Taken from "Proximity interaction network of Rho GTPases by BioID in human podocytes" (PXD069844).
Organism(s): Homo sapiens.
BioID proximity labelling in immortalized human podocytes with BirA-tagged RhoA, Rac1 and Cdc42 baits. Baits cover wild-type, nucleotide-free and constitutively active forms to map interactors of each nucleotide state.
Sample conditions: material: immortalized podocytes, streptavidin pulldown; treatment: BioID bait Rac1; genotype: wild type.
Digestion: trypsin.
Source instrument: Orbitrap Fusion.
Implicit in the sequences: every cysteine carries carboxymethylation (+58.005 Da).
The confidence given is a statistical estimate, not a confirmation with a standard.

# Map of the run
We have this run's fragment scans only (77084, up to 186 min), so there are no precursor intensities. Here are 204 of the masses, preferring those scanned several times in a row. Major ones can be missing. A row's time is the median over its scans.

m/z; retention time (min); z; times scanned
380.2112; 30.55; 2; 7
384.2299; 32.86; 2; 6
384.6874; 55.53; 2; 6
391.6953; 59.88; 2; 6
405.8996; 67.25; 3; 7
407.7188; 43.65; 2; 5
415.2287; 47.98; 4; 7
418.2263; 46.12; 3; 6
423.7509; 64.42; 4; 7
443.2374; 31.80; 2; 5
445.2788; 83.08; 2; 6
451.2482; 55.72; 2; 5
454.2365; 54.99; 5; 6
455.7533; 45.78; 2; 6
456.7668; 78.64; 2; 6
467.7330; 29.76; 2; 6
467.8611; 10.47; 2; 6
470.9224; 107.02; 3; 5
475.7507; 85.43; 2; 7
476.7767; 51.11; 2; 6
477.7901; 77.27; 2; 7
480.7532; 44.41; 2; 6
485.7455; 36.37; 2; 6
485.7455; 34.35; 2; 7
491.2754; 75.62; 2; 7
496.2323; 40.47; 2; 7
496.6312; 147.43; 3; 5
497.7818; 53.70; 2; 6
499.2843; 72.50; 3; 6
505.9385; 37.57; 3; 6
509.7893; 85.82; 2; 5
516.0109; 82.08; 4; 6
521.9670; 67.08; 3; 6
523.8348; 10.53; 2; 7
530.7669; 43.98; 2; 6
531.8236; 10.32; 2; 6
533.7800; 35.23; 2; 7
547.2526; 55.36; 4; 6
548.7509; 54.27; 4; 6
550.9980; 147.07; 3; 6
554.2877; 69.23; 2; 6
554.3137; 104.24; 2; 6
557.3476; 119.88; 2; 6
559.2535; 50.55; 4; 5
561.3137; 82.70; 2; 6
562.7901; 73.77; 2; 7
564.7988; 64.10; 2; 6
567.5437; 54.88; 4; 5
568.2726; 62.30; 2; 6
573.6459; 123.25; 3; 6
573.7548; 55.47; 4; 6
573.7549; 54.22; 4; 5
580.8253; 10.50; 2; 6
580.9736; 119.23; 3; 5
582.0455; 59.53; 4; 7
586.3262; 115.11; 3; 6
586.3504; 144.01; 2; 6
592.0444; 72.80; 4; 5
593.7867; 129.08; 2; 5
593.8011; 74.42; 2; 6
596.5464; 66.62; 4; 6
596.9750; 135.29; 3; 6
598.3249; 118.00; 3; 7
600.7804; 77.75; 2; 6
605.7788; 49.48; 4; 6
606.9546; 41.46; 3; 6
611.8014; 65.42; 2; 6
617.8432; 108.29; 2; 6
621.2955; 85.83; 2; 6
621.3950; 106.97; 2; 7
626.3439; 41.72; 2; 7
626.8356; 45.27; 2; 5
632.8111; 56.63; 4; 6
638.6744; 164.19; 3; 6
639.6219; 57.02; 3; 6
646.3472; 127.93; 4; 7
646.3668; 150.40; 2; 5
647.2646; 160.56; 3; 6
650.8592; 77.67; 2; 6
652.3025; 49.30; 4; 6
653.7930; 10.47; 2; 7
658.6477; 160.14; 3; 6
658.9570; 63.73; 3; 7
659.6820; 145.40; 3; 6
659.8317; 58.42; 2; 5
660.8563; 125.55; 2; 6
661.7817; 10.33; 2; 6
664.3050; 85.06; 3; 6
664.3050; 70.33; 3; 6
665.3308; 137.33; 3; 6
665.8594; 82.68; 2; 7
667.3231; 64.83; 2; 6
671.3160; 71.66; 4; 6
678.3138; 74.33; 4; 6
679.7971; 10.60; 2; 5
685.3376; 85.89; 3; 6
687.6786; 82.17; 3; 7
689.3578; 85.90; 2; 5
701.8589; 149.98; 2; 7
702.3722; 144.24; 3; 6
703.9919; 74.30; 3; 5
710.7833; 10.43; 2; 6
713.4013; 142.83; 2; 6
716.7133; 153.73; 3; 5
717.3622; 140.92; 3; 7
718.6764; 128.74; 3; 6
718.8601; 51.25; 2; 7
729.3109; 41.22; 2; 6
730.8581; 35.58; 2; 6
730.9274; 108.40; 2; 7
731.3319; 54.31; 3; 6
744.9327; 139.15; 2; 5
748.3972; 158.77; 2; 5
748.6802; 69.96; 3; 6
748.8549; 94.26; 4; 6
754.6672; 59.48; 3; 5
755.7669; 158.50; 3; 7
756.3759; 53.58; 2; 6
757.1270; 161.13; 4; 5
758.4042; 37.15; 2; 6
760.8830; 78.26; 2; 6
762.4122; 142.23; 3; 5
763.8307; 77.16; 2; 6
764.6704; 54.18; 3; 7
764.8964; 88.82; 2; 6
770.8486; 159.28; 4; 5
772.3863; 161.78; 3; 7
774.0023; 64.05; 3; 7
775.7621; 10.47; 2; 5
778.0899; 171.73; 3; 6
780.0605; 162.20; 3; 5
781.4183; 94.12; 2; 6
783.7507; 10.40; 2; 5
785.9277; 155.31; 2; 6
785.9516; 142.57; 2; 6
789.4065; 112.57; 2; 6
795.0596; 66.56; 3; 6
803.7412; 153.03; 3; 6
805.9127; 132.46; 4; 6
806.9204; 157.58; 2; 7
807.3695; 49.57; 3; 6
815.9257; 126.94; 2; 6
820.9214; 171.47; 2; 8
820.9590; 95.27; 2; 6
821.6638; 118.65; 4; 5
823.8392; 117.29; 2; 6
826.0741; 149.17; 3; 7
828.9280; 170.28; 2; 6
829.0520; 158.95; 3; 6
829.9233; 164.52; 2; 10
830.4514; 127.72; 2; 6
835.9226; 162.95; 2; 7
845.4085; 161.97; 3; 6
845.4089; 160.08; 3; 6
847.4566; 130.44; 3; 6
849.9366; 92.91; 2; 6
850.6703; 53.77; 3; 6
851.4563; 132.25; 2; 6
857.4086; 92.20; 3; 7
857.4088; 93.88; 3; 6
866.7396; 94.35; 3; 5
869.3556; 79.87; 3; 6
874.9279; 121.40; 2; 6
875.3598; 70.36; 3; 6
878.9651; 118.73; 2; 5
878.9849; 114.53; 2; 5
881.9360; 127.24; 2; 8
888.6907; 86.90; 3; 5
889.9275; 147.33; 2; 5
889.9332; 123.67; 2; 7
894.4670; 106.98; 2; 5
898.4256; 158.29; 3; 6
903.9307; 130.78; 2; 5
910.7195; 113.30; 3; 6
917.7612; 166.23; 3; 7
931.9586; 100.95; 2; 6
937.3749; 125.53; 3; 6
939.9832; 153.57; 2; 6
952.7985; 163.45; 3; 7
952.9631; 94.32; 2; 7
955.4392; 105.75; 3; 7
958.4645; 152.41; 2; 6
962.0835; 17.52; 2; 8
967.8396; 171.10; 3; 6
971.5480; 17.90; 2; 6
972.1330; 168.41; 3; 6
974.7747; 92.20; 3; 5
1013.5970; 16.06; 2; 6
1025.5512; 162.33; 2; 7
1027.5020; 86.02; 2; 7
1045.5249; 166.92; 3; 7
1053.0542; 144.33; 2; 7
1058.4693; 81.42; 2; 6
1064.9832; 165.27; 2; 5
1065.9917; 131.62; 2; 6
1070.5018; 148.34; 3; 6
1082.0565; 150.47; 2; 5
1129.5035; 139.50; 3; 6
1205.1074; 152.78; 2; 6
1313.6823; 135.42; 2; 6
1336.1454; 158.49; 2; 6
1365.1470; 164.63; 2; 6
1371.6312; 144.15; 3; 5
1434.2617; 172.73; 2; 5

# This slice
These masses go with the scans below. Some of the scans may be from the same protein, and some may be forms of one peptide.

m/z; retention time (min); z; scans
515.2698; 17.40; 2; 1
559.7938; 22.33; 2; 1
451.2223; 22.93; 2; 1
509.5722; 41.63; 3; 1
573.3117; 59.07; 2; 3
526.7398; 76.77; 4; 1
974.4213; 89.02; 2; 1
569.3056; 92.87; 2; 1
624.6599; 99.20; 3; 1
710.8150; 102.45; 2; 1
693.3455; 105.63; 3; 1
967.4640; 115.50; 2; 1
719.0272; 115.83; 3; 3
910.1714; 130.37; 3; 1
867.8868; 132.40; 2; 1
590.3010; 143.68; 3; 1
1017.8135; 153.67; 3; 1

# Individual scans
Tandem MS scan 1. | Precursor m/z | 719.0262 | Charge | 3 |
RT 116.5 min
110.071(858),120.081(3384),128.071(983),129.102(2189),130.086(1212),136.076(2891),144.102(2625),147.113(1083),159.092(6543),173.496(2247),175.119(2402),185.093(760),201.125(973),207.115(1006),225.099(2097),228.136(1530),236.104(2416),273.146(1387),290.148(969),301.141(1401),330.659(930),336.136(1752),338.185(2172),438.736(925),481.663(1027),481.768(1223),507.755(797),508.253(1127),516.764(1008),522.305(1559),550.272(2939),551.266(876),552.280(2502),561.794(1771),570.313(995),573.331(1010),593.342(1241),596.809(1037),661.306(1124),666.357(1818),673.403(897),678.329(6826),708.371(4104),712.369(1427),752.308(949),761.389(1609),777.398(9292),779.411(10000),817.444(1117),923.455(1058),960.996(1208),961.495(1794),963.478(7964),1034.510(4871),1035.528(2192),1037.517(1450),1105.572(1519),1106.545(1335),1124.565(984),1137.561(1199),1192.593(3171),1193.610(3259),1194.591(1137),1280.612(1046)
Peak labels:
| m/z | ion |
|---|---|
| 175.119 | y1 +R |
| 336.136 | y2 +C |
| 550.272 | y4 +TL |
| 678.329 | y5 +Q |
| 777.398 | y6 +V |
| 1034.510 | y8 +AW |
| 1105.572 | y9 +A |
| 225.099 | b2 +SH |
| 338.185 | b3 +L |
| 522.305 | b5 +LA |
| 593.342 | b6 +A |
| 708.371 | b7 +D |
| 779.411 | b8 +A |
| 438.736 | b9++ +P |
| 963.478 | b10 +S |
| 1192.593 | b13 +SAA |
| 596.809 | b13++ |
| 661.306 | y5-NH3 |
| 330.659 | y5-H2O++ |
| 761.389 | b8-H2O |
| 516.764 | b11-H2O++ |
| 552.280 | b12-H2O++ |
| 185.093 | internal PS |
| 228.136 | internal VQ |
| 110.071 | imm H |
| 159.092 | imm W |
First choice: SHLLAADAPSSAAWVQTLCR
Estimated confidence: firm
Not ruled out: none

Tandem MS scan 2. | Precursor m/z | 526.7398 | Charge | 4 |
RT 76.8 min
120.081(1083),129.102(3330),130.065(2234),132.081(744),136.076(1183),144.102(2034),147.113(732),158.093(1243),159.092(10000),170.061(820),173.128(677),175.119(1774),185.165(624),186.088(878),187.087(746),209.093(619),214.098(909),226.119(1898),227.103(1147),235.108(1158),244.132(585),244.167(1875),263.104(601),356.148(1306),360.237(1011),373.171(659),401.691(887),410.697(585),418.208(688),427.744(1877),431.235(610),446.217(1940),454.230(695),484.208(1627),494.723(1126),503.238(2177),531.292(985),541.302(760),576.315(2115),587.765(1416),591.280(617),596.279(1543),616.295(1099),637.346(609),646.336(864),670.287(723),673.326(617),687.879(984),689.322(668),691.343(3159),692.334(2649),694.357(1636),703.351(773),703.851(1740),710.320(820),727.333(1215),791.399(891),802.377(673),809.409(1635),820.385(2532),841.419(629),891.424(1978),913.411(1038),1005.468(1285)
Peak labels:
| m/z | ion |
|---|---|
| 175.119 | y1 +R |
| 360.237 | y3 +GK |
| 576.315 | y5 +SE |
| 691.343 | y6 +D |
| 820.385 | y7 +E |
| 410.697 | y7++ |
| 891.424 | y8 +A |
| 446.217 | y8++ |
| 1005.468 | y9 +N |
| 503.238 | y9++ |
| 596.279 | y10++ +W |
| 689.322 | y11++ +W |
| 244.132 | b2 +DK |
| 727.333 | b6 |
| 913.411 | b7 +W |
| 158.093 | y1-NH3 |
| 673.326 | y6-H2O |
| 802.377 | y7-H2O |
| 401.691 | y7-H2O++ |
| 494.723 | y9-NH3++ |
| 587.765 | y10-NH3++ |
| 226.119 | b2-H2O |
| 227.103 | b2-NH3 |
| 186.088 | internal NA |
| 356.148 | internal PEE |
| 373.171 | internal WW |
| 484.208 | internal PEEQ |
| 670.287 | internal PEEQW |
| 159.092 | imm W |
First choice: DKPEEQWWNAEDSEGKR
Estimated confidence: firm
Not ruled out: none

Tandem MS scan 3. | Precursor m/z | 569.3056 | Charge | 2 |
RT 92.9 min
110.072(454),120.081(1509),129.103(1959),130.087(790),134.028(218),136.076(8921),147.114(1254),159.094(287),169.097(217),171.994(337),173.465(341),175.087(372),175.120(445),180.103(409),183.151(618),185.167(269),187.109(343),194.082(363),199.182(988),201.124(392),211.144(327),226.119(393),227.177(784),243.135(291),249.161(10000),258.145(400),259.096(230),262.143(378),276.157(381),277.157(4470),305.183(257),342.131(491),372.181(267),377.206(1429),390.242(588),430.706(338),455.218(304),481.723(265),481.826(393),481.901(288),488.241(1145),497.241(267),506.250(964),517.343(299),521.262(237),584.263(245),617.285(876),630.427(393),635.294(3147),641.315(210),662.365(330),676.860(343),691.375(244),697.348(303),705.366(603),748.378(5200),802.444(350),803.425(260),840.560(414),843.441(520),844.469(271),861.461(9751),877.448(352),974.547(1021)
Peak labels:
| m/z | ion |
|---|---|
| 147.114 | y1 +K |
| 276.157 | y2 +E |
| 377.206 | y3 +T |
| 506.250 | y4 +E |
| 635.294 | y5 +E |
| 748.378 | y6 +L |
| 861.461 | y7 +L |
| 974.547 | y8 +L |
| 277.157 | b2 +YL |
| 390.242 | b3 +L |
| 129.103 | y1-H2O |
| 130.087 | y1-NH3 |
| 258.145 | y2-H2O |
| 488.241 | y4-H2O |
| 617.285 | y5-H2O |
| 249.161 | a2 |
| 199.182 | internal LL-CO |
| 227.177 | internal LL |
| 243.135 | internal LE |
| 259.096 | internal EE |
| 372.181 | internal LEE |
| 136.076 | imm Y |
First choice: YLLLEETEK
Estimated confidence: firm
Not ruled out: none

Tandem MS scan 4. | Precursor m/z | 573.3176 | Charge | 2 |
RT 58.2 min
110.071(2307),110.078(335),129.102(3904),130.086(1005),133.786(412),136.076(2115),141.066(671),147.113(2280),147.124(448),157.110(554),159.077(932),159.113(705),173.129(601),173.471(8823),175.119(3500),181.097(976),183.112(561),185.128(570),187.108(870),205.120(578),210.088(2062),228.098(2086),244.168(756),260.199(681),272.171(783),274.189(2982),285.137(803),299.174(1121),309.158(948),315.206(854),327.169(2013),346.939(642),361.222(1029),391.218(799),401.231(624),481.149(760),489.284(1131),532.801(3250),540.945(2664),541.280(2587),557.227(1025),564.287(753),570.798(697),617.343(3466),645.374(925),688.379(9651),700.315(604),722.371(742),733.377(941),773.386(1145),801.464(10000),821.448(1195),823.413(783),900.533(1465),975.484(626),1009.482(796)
Peak labels:
| m/z | ion |
|---|---|
| 175.119 | y1 +R |
| 274.189 | y2 +V |
| 361.222 | y3 +S |
| 489.284 | y4 +Q |
| 617.343 | y5 +Q |
| 688.379 | y6 +A |
| 801.464 | y7 +L |
| 401.231 | y7++ |
| 900.533 | y8 +V |
| 159.077 | b2 +GT |
| 157.110 | y1-H2O |
| 141.066 | b2-H2O |
| 228.098 | b3-H2O |
| 327.169 | b4-H2O |
| 159.113 | internal SV-CO |
| 185.128 | internal LA |
| 187.108 | internal SV |
First choice: GTSVLAQQSVR
Estimated confidence: firm
Not ruled out: none

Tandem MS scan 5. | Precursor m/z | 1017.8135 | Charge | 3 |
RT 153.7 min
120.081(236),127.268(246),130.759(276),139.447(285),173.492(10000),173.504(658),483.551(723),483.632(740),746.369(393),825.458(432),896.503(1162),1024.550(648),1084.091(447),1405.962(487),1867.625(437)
Peak labels:
| m/z | ion |
|---|---|
| 825.458 | y7 |
| 896.503 | y8 +A |
| 1024.550 | y9 +Q |
| 120.081 | imm F |
First choice: CPSGPGTFTFQTAQGNDIFQAVETAIHR
Estimated confidence: tentative
Not ruled out: none

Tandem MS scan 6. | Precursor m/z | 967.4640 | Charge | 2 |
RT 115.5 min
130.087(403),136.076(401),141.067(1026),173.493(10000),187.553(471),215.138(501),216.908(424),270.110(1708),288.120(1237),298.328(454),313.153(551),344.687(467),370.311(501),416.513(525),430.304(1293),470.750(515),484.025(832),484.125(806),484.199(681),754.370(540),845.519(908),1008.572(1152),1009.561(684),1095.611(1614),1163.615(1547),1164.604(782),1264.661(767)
Peak labels:
| m/z | ion |
|---|---|
| 430.304 | y4 |
| 845.519 | y8 |
| 1008.572 | y9 +Y |
| 1095.611 | y10 +S |
| 288.120 | b3 +GTE |
| 130.087 | y1-NH3 |
| 141.067 | b2-H2O |
| 270.110 | b3-H2O |
| 136.076 | imm Y |
First choice: GTEICNYSYSNTILAVK
Estimated confidence: good
Not ruled out: none

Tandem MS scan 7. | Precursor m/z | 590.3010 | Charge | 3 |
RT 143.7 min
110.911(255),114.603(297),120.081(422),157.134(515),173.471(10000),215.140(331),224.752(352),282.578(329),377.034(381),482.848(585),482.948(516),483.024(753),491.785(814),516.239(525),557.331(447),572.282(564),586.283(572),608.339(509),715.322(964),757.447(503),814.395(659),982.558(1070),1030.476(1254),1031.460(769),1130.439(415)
Peak labels:
| m/z | ion |
|---|---|
| 586.283 | y4 |
| 715.322 | y5 +E |
| 814.395 | y6 +V |
| 1030.476 | y8 +SE |
| 572.282 | y9++ +L |
First choice: QGVLEVLSEVECHLR
Estimated confidence: good
Not ruled out: none

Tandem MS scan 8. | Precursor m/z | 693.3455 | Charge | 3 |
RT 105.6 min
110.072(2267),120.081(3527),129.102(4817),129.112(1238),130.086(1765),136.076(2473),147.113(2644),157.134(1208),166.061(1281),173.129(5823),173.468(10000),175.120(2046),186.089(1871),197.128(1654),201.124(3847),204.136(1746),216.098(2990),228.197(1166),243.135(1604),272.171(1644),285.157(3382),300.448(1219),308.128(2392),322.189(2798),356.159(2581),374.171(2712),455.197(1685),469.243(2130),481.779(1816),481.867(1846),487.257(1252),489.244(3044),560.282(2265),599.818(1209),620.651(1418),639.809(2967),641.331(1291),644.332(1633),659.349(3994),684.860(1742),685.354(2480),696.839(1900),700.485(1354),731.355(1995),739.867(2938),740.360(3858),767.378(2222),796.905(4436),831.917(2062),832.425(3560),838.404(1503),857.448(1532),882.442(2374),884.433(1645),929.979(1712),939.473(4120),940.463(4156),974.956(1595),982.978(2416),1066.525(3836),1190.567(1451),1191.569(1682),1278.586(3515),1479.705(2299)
Peak labels:
| m/z | ion |
|---|---|
| 147.113 | y1 +K |
| 308.128 | y2 +C |
| 455.197 | y3 +F |
| 767.378 | y6 +LAQ |
| 838.404 | y7 +A |
| 939.473 | y8 +T |
| 1191.569 | y10 +DH |
| 1278.586 | y11 +S |
| 639.809 | y11++ |
| 831.917 | y15++ |
| 882.442 | y16++ +T |
| 982.978 | y18++ +SN |
| 201.124 | b2 +IS |
| 487.257 | b5 +NTA |
| 129.102 | y1-H2O |
| 130.086 | y1-NH3 |
| 731.355 | y13-NH3++ |
| 469.243 | b5-H2O |
| 739.867 | b15-NH3++ |
| 173.129 | a2 |
| 374.171 | internal SNTA |
| 110.072 | imm H |
| 120.081 | imm F |
| 832.425 | y15++ M+1 |
First choice: ISNTAISISDHTALAQFCK
Estimated confidence: firm
Not ruled out: none

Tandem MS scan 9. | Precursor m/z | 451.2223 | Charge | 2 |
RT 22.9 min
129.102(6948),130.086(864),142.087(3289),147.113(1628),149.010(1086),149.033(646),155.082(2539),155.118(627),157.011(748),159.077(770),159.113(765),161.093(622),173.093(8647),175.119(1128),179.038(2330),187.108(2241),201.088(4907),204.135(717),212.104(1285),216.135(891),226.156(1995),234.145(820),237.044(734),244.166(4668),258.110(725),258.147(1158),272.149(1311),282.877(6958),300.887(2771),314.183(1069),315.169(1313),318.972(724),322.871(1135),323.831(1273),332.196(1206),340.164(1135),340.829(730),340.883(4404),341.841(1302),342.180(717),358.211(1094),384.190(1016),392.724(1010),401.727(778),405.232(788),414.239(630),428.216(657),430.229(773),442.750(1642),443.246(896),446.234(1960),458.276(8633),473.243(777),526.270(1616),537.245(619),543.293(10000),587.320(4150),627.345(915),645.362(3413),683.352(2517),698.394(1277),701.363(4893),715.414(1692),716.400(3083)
Peak labels:
| m/z | ion |
|---|---|
| 147.113 | y1 +K |
| 204.135 | y2 +G |
| 332.196 | y3 +Q |
| 446.234 | y4 +N |
| 543.293 | y5 +P |
| 272.149 | y5++ |
| 701.363 | y7 +GT |
| 201.088 | b2 +AE |
| 258.110 | b3 +G |
| 129.102 | y1-H2O |
| 130.086 | y1-NH3 |
| 187.108 | y2-NH3 |
| 314.183 | y3-H2O |
| 315.169 | y3-NH3 |
| 526.270 | y5-NH3 |
| 683.352 | y7-H2O |
| 342.180 | y7-H2O++ |
| 173.093 | a2 |
| 340.164 | internal PNQ |
First choice: AEGTPNQGK
Estimated confidence: firm
Not ruled out: none

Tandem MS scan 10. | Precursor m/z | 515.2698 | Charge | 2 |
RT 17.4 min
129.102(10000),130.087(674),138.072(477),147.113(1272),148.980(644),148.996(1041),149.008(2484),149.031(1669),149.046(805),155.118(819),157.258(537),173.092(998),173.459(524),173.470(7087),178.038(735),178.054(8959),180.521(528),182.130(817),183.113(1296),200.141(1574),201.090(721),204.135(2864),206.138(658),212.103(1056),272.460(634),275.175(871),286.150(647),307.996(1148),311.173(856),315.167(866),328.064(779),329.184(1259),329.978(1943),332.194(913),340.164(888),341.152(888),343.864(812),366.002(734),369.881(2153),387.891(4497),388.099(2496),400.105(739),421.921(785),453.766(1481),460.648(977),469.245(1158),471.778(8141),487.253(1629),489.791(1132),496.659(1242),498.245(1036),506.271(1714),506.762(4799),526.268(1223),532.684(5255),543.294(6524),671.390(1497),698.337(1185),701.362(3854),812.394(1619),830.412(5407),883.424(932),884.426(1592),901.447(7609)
Against scan 9, the neutral mass is about 128.10 Da heavier. Recurring here: that scan's y1, y2, y3, y5 and y7. Moved by the same mass: scan 9's b2 to 329.184 (b3 here).
Peak labels:
| m/z | ion |
|---|---|
| 147.113 | y1 +K |
| 204.135 | y2 +G |
| 332.194 | y3 +Q |
| 543.294 | y5 +PN |
| 701.362 | y7 +GT |
| 830.412 | y8 +E |
| 901.447 | y9 +A |
| 200.141 | b2 +KA |
| 329.184 | b3 +E |
| 487.253 | b5 +GT |
| 698.337 | b7 +PN |
| 883.424 | b9 +QG |
| 129.102 | y1-H2O |
| 130.087 | y1-NH3 |
| 315.167 | y3-NH3 |
| 526.268 | y5-NH3 |
| 812.394 | y8-H2O |
| 884.426 | y9-NH3 |
| 182.130 | b2-H2O |
| 183.113 | b2-NH3 |
| 311.173 | b3-H2O |
| 469.245 | b5-H2O |
| 506.271 | prec-H2O++ |
| 506.762 | prec-NH3++ |
| 340.164 | internal PNQ |
First choice: KAEGTPNQGK
Estimated confidence: firm
Not ruled out: none

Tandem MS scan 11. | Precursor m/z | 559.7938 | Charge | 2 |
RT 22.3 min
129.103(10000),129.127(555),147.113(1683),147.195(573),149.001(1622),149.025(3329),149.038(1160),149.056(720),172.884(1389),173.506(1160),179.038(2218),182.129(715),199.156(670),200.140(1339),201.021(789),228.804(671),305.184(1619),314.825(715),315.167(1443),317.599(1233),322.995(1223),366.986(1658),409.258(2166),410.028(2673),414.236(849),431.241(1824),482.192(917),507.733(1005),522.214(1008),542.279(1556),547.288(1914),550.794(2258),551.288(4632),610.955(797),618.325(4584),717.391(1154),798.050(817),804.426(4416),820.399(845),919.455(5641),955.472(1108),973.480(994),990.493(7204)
Peak labels:
| m/z | ion |
|---|---|
| 147.113 | y1 +K |
| 305.184 | y3 +GT |
| 547.288 | y5 +NQ |
| 618.325 | y6 +A |
| 717.391 | y7 +V |
| 804.426 | y8 +S |
| 919.455 | y9 +D |
| 990.493 | y10 +A |
| 200.140 | b2 +KA |
| 315.167 | b3 +D |
| 129.103 | y1-H2O |
| 182.129 | b2-H2O |
| 550.794 | prec-H2O++ |
| 551.288 | prec-NH3++ |
First choice: KADSVANQGTK
Estimated confidence: firm
Not ruled out: none

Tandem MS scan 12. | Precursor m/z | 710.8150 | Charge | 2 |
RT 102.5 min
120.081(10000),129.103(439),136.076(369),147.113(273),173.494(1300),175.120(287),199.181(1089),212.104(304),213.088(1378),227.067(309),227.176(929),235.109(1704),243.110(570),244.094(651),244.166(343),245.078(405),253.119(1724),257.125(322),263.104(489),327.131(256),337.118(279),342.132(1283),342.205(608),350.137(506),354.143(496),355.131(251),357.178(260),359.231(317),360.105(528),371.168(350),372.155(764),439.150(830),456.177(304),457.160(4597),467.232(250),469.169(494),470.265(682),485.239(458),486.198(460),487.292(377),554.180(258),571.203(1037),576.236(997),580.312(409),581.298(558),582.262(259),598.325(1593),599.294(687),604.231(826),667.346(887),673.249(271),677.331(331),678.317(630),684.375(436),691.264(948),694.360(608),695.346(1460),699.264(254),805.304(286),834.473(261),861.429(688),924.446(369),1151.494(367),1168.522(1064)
Peak labels:
| m/z | ion |
|---|---|
| 253.119 | y2 +FS |
| 227.176 | b2 +LL |
| 342.205 | b3 +D |
| 470.265 | b4 +Q |
| 598.325 | b5 +Q |
| 924.446 | b8 +NPD |
| 1168.522 | b10 +ED |
| 235.109 | y2-H2O |
| 350.137 | y3-H2O |
| 691.264 | y6-H2O |
| 805.304 | y7-H2O |
| 580.312 | b5-H2O |
| 581.298 | b5-NH3 |
| 694.360 | b6-H2O |
| 695.346 | b6-NH3 |
| 1151.494 | b10-NH3 |
| 199.181 | a2 |
| 212.104 | internal NP |
| 213.088 | internal PD |
| 227.067 | internal DE-H2O |
| 243.110 | internal QN |
| 244.094 | internal DQ |
| 245.078 | internal DE |
| 257.125 | internal QQ |
| 263.104 | internal DF |
| 327.131 | internal NPD |
| 342.132 | internal PDE |
| 357.178 | internal LDQ |
| 360.105 | internal DED |
| 371.168 | internal QQN |
| 372.155 | internal DQQ |
| 456.177 | internal NPDE |
| 457.160 | internal PDED |
| 485.239 | internal LDQQ |
| 486.198 | internal DQQN |
| 604.231 | internal PDEDF |
| 120.081 | imm F |
First choice: LLDQQNPDEDFS
Estimated confidence: firm
Not ruled out: none

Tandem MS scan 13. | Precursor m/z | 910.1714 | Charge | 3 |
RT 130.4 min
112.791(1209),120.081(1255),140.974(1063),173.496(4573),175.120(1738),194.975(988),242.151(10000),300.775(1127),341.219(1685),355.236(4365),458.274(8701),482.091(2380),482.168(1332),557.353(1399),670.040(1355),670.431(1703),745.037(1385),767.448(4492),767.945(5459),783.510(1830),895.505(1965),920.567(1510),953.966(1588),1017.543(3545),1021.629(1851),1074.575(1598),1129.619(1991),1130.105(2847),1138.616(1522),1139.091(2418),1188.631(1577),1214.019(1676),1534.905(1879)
Peak labels:
| m/z | ion |
|---|---|
| 175.120 | y1 +R |
| 458.274 | y4 +PVS |
| 557.353 | y5 +V |
| 670.431 | y6 +L |
| 783.510 | y7 +I |
| 920.567 | y8 +H |
| 1021.629 | y9 +T |
| 767.448 | y15++ |
| 895.505 | y18++ +AGQ |
| 1017.543 | y20++ +DE |
| 242.151 | b2 +LQ |
| 355.236 | b3 +L |
| 1129.619 | y22-NH3++ |
| 341.219 | internal QLV |
| 767.945 | y15++ M+1 |
First choice: LQLVQLDEAGQPSSGALTHILVPVSR
Estimated confidence: good
Not ruled out: none

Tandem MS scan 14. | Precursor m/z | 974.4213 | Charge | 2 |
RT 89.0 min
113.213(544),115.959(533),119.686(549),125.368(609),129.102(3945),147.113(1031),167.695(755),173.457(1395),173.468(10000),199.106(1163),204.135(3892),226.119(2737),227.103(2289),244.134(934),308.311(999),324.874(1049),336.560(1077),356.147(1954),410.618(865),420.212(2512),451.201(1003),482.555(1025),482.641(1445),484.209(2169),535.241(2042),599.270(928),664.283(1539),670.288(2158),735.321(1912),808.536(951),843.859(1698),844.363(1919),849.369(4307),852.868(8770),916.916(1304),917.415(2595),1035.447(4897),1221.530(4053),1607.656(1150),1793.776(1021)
Against scan 2, the neutral mass is about 156.10 Da lighter. The peaks in common include scan 2's b2. Moved by the same mass: scan 2's y3 to 204.135 (y2 here), y5 to 420.212 (y4 here), y6 to 535.241 (y5 here), y7 to 664.283 (y6 here), y8 to 735.321 (y7 here).
Peak labels:
| m/z | ion |
|---|---|
| 147.113 | y1 +K |
| 204.135 | y2 +G |
| 420.212 | y4 +SE |
| 535.241 | y5 +D |
| 664.283 | y6 +E |
| 735.321 | y7 +A |
| 849.369 | y8 +N |
| 1035.447 | y9 +W |
| 1221.530 | y10 +W |
| 1607.656 | y13 +EEQ |
| 852.868 | y14++ +P |
| 916.916 | y15++ +K |
| 244.134 | b2 +DK |
| 599.270 | b5 +PEE |
| 129.102 | y1-H2O |
| 843.859 | y14-H2O++ |
| 844.363 | y14-NH3++ |
| 226.119 | b2-H2O |
| 227.103 | b2-NH3 |
| 356.147 | internal PEE |
| 484.209 | internal PEEQ |
| 670.288 | internal PEEQW |
| 917.415 | y15++ M+1 |
First choice: DKPEEQWWNAEDSEGK
Estimated confidence: firm
Not ruled out: none

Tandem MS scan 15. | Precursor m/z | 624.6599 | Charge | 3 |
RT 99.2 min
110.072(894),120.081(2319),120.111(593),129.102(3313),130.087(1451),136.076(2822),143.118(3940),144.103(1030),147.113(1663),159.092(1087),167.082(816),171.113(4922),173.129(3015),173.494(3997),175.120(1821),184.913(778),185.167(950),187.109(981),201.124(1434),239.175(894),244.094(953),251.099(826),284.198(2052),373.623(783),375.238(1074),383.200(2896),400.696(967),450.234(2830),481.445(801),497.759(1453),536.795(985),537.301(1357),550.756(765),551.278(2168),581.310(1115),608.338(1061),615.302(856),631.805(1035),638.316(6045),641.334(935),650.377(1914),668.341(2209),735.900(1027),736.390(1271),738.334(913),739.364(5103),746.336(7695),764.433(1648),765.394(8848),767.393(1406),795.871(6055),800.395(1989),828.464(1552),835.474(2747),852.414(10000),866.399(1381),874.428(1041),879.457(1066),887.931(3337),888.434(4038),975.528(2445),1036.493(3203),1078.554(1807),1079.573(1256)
Peak labels:
| m/z | ion |
|---|---|
| 175.120 | y1 +R |
| 581.310 | y5 |
| 668.341 | y6 +S |
| 765.394 | y7 +P |
| 383.200 | y7++ |
| 975.528 | y9 +PI |
| 536.795 | y10++ +P |
| 735.900 | y14++ |
| 800.395 | b8 |
| 400.696 | b8++ |
| 497.759 | b10++ +PP |
| 879.457 | b9-H2O |
| 767.393 | b16-NH3++ |
| 120.081 | imm F |
First choice: SKDAPPFGPPIPSGTTFR
Estimated confidence: good
Not ruled out: none

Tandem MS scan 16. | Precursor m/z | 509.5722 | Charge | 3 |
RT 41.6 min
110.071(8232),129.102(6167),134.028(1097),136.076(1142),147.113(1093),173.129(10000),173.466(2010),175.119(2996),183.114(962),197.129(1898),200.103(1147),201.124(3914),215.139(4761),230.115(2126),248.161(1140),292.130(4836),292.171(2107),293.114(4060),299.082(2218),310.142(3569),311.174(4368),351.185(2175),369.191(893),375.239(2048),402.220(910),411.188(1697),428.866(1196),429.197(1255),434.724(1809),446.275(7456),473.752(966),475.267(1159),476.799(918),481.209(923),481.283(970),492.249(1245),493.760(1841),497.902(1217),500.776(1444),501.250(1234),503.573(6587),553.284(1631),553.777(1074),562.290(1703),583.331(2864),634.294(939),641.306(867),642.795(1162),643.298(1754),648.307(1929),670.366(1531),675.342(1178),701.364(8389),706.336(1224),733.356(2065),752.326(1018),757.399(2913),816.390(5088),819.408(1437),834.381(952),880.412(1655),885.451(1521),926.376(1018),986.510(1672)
Peak labels:
| m/z | ion |
|---|---|
| 175.119 | y1 +R |
| 375.239 | y3 +SL |
| 446.275 | y4 +A |
| 583.331 | y5 +H |
| 292.171 | y5++ |
| 670.366 | y6 +S |
| 757.399 | y7 +S |
| 885.451 | y8 +Q |
| 986.510 | y9 +T |
| 493.760 | y9++ |
| 562.290 | y10++ +H |
| 642.795 | y11++ +C |
| 428.866 | y11+++ |
| 434.724 | y8-NH3++ |
| 553.284 | y10-H2O++ |
| 553.777 | y10-NH3++ |
| 634.294 | y11-NH3++ |
| 926.376 | b8-H2O |
| 215.139 | a2 |
| 503.573 | prec-H2O+++ |
| 110.071 | imm H |
| 429.197 | y11+++ M+1 |
First choice: ELCHTQSSHASLR
Estimated confidence: firm
Not ruled out: none
Further peaks fit a co-eluting peptide: TVDPETQAR, charge 2, m/z 508.75; its peaks: b2 201.124, y4 475.267, b6 643.298, y6 701.364, y7 816.390

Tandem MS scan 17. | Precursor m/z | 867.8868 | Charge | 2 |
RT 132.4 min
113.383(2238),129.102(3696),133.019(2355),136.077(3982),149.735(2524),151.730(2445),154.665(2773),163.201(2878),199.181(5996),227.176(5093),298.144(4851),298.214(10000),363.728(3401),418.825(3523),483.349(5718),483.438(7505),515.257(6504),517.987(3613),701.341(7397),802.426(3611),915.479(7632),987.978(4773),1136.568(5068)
Peak labels:
| m/z | ion |
|---|---|
| 515.257 | y5 |
| 701.341 | y6 +W |
| 915.479 | y8 +TI |
| 298.144 | b3-H2O |
First choice: DSLEDCVTIWGPEGR
Estimated confidence: tentative
Not ruled out: none

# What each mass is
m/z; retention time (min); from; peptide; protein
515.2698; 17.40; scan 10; KAEGTPNQGK; RRBP1
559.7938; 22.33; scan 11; KADSVANQGTK; RRBP1
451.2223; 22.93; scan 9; AEGTPNQGK; RRBP1
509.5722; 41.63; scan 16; ELCHTQSSHASLR; RRBP1
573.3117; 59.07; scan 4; GTSVLAQQSVR; NPHP4
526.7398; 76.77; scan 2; DKPEEQWWNAEDSEGKR; CRK
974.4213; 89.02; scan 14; DKPEEQWWNAEDSEGK; CRK
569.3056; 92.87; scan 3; YLLLEETEK; MTSS1 (or a close relative)
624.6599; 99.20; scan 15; SKDAPPFGPPIPSGTTFR; SIPA1L3
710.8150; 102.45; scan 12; LLDQQNPDEDFS; CRK
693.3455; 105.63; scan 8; ISNTAISISDHTALAQFCK; GART
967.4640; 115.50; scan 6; GTEICNYSYSNTILAVK; WIPI2
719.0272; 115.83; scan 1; SHLLAADAPSSAAWVQTLCR; DOK1
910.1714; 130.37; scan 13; LQLVQLDEAGQPSSGALTHILVPVSR; NPHP4
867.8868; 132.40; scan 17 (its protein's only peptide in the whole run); DSLEDCVTIWGPEGR (uncertain); MRC2, if the peptide is right (rests on one peptide)
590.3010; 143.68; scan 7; QGVLEVLSEVECHLR; NPHP4
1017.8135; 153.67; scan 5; CPSGPGTFTFQTAQGNDIFQAVETAIHR (uncertain); DOK1, if the peptide is right

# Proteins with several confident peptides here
- Scans 2, 12 and 14: 3 peptides of Adapter molecule crk (CRK, P46108). These scans cover residues 163-179 and 293-304 of its 304 residues.
- Scans 4, 7 and 13: 3 peptides of Nephrocystin-4 (NPHP4, O75161). These scans cover residues 45-59, 683-708 and 935-945 of its 1426 residues.
- Scans 9, 10, 11 and 16: 4 peptides of Ribosome-binding protein 1 (RRBP1, Q9P2E9). These scans cover residues 221-230, 549-559 and 890-902 of its 1410 residues.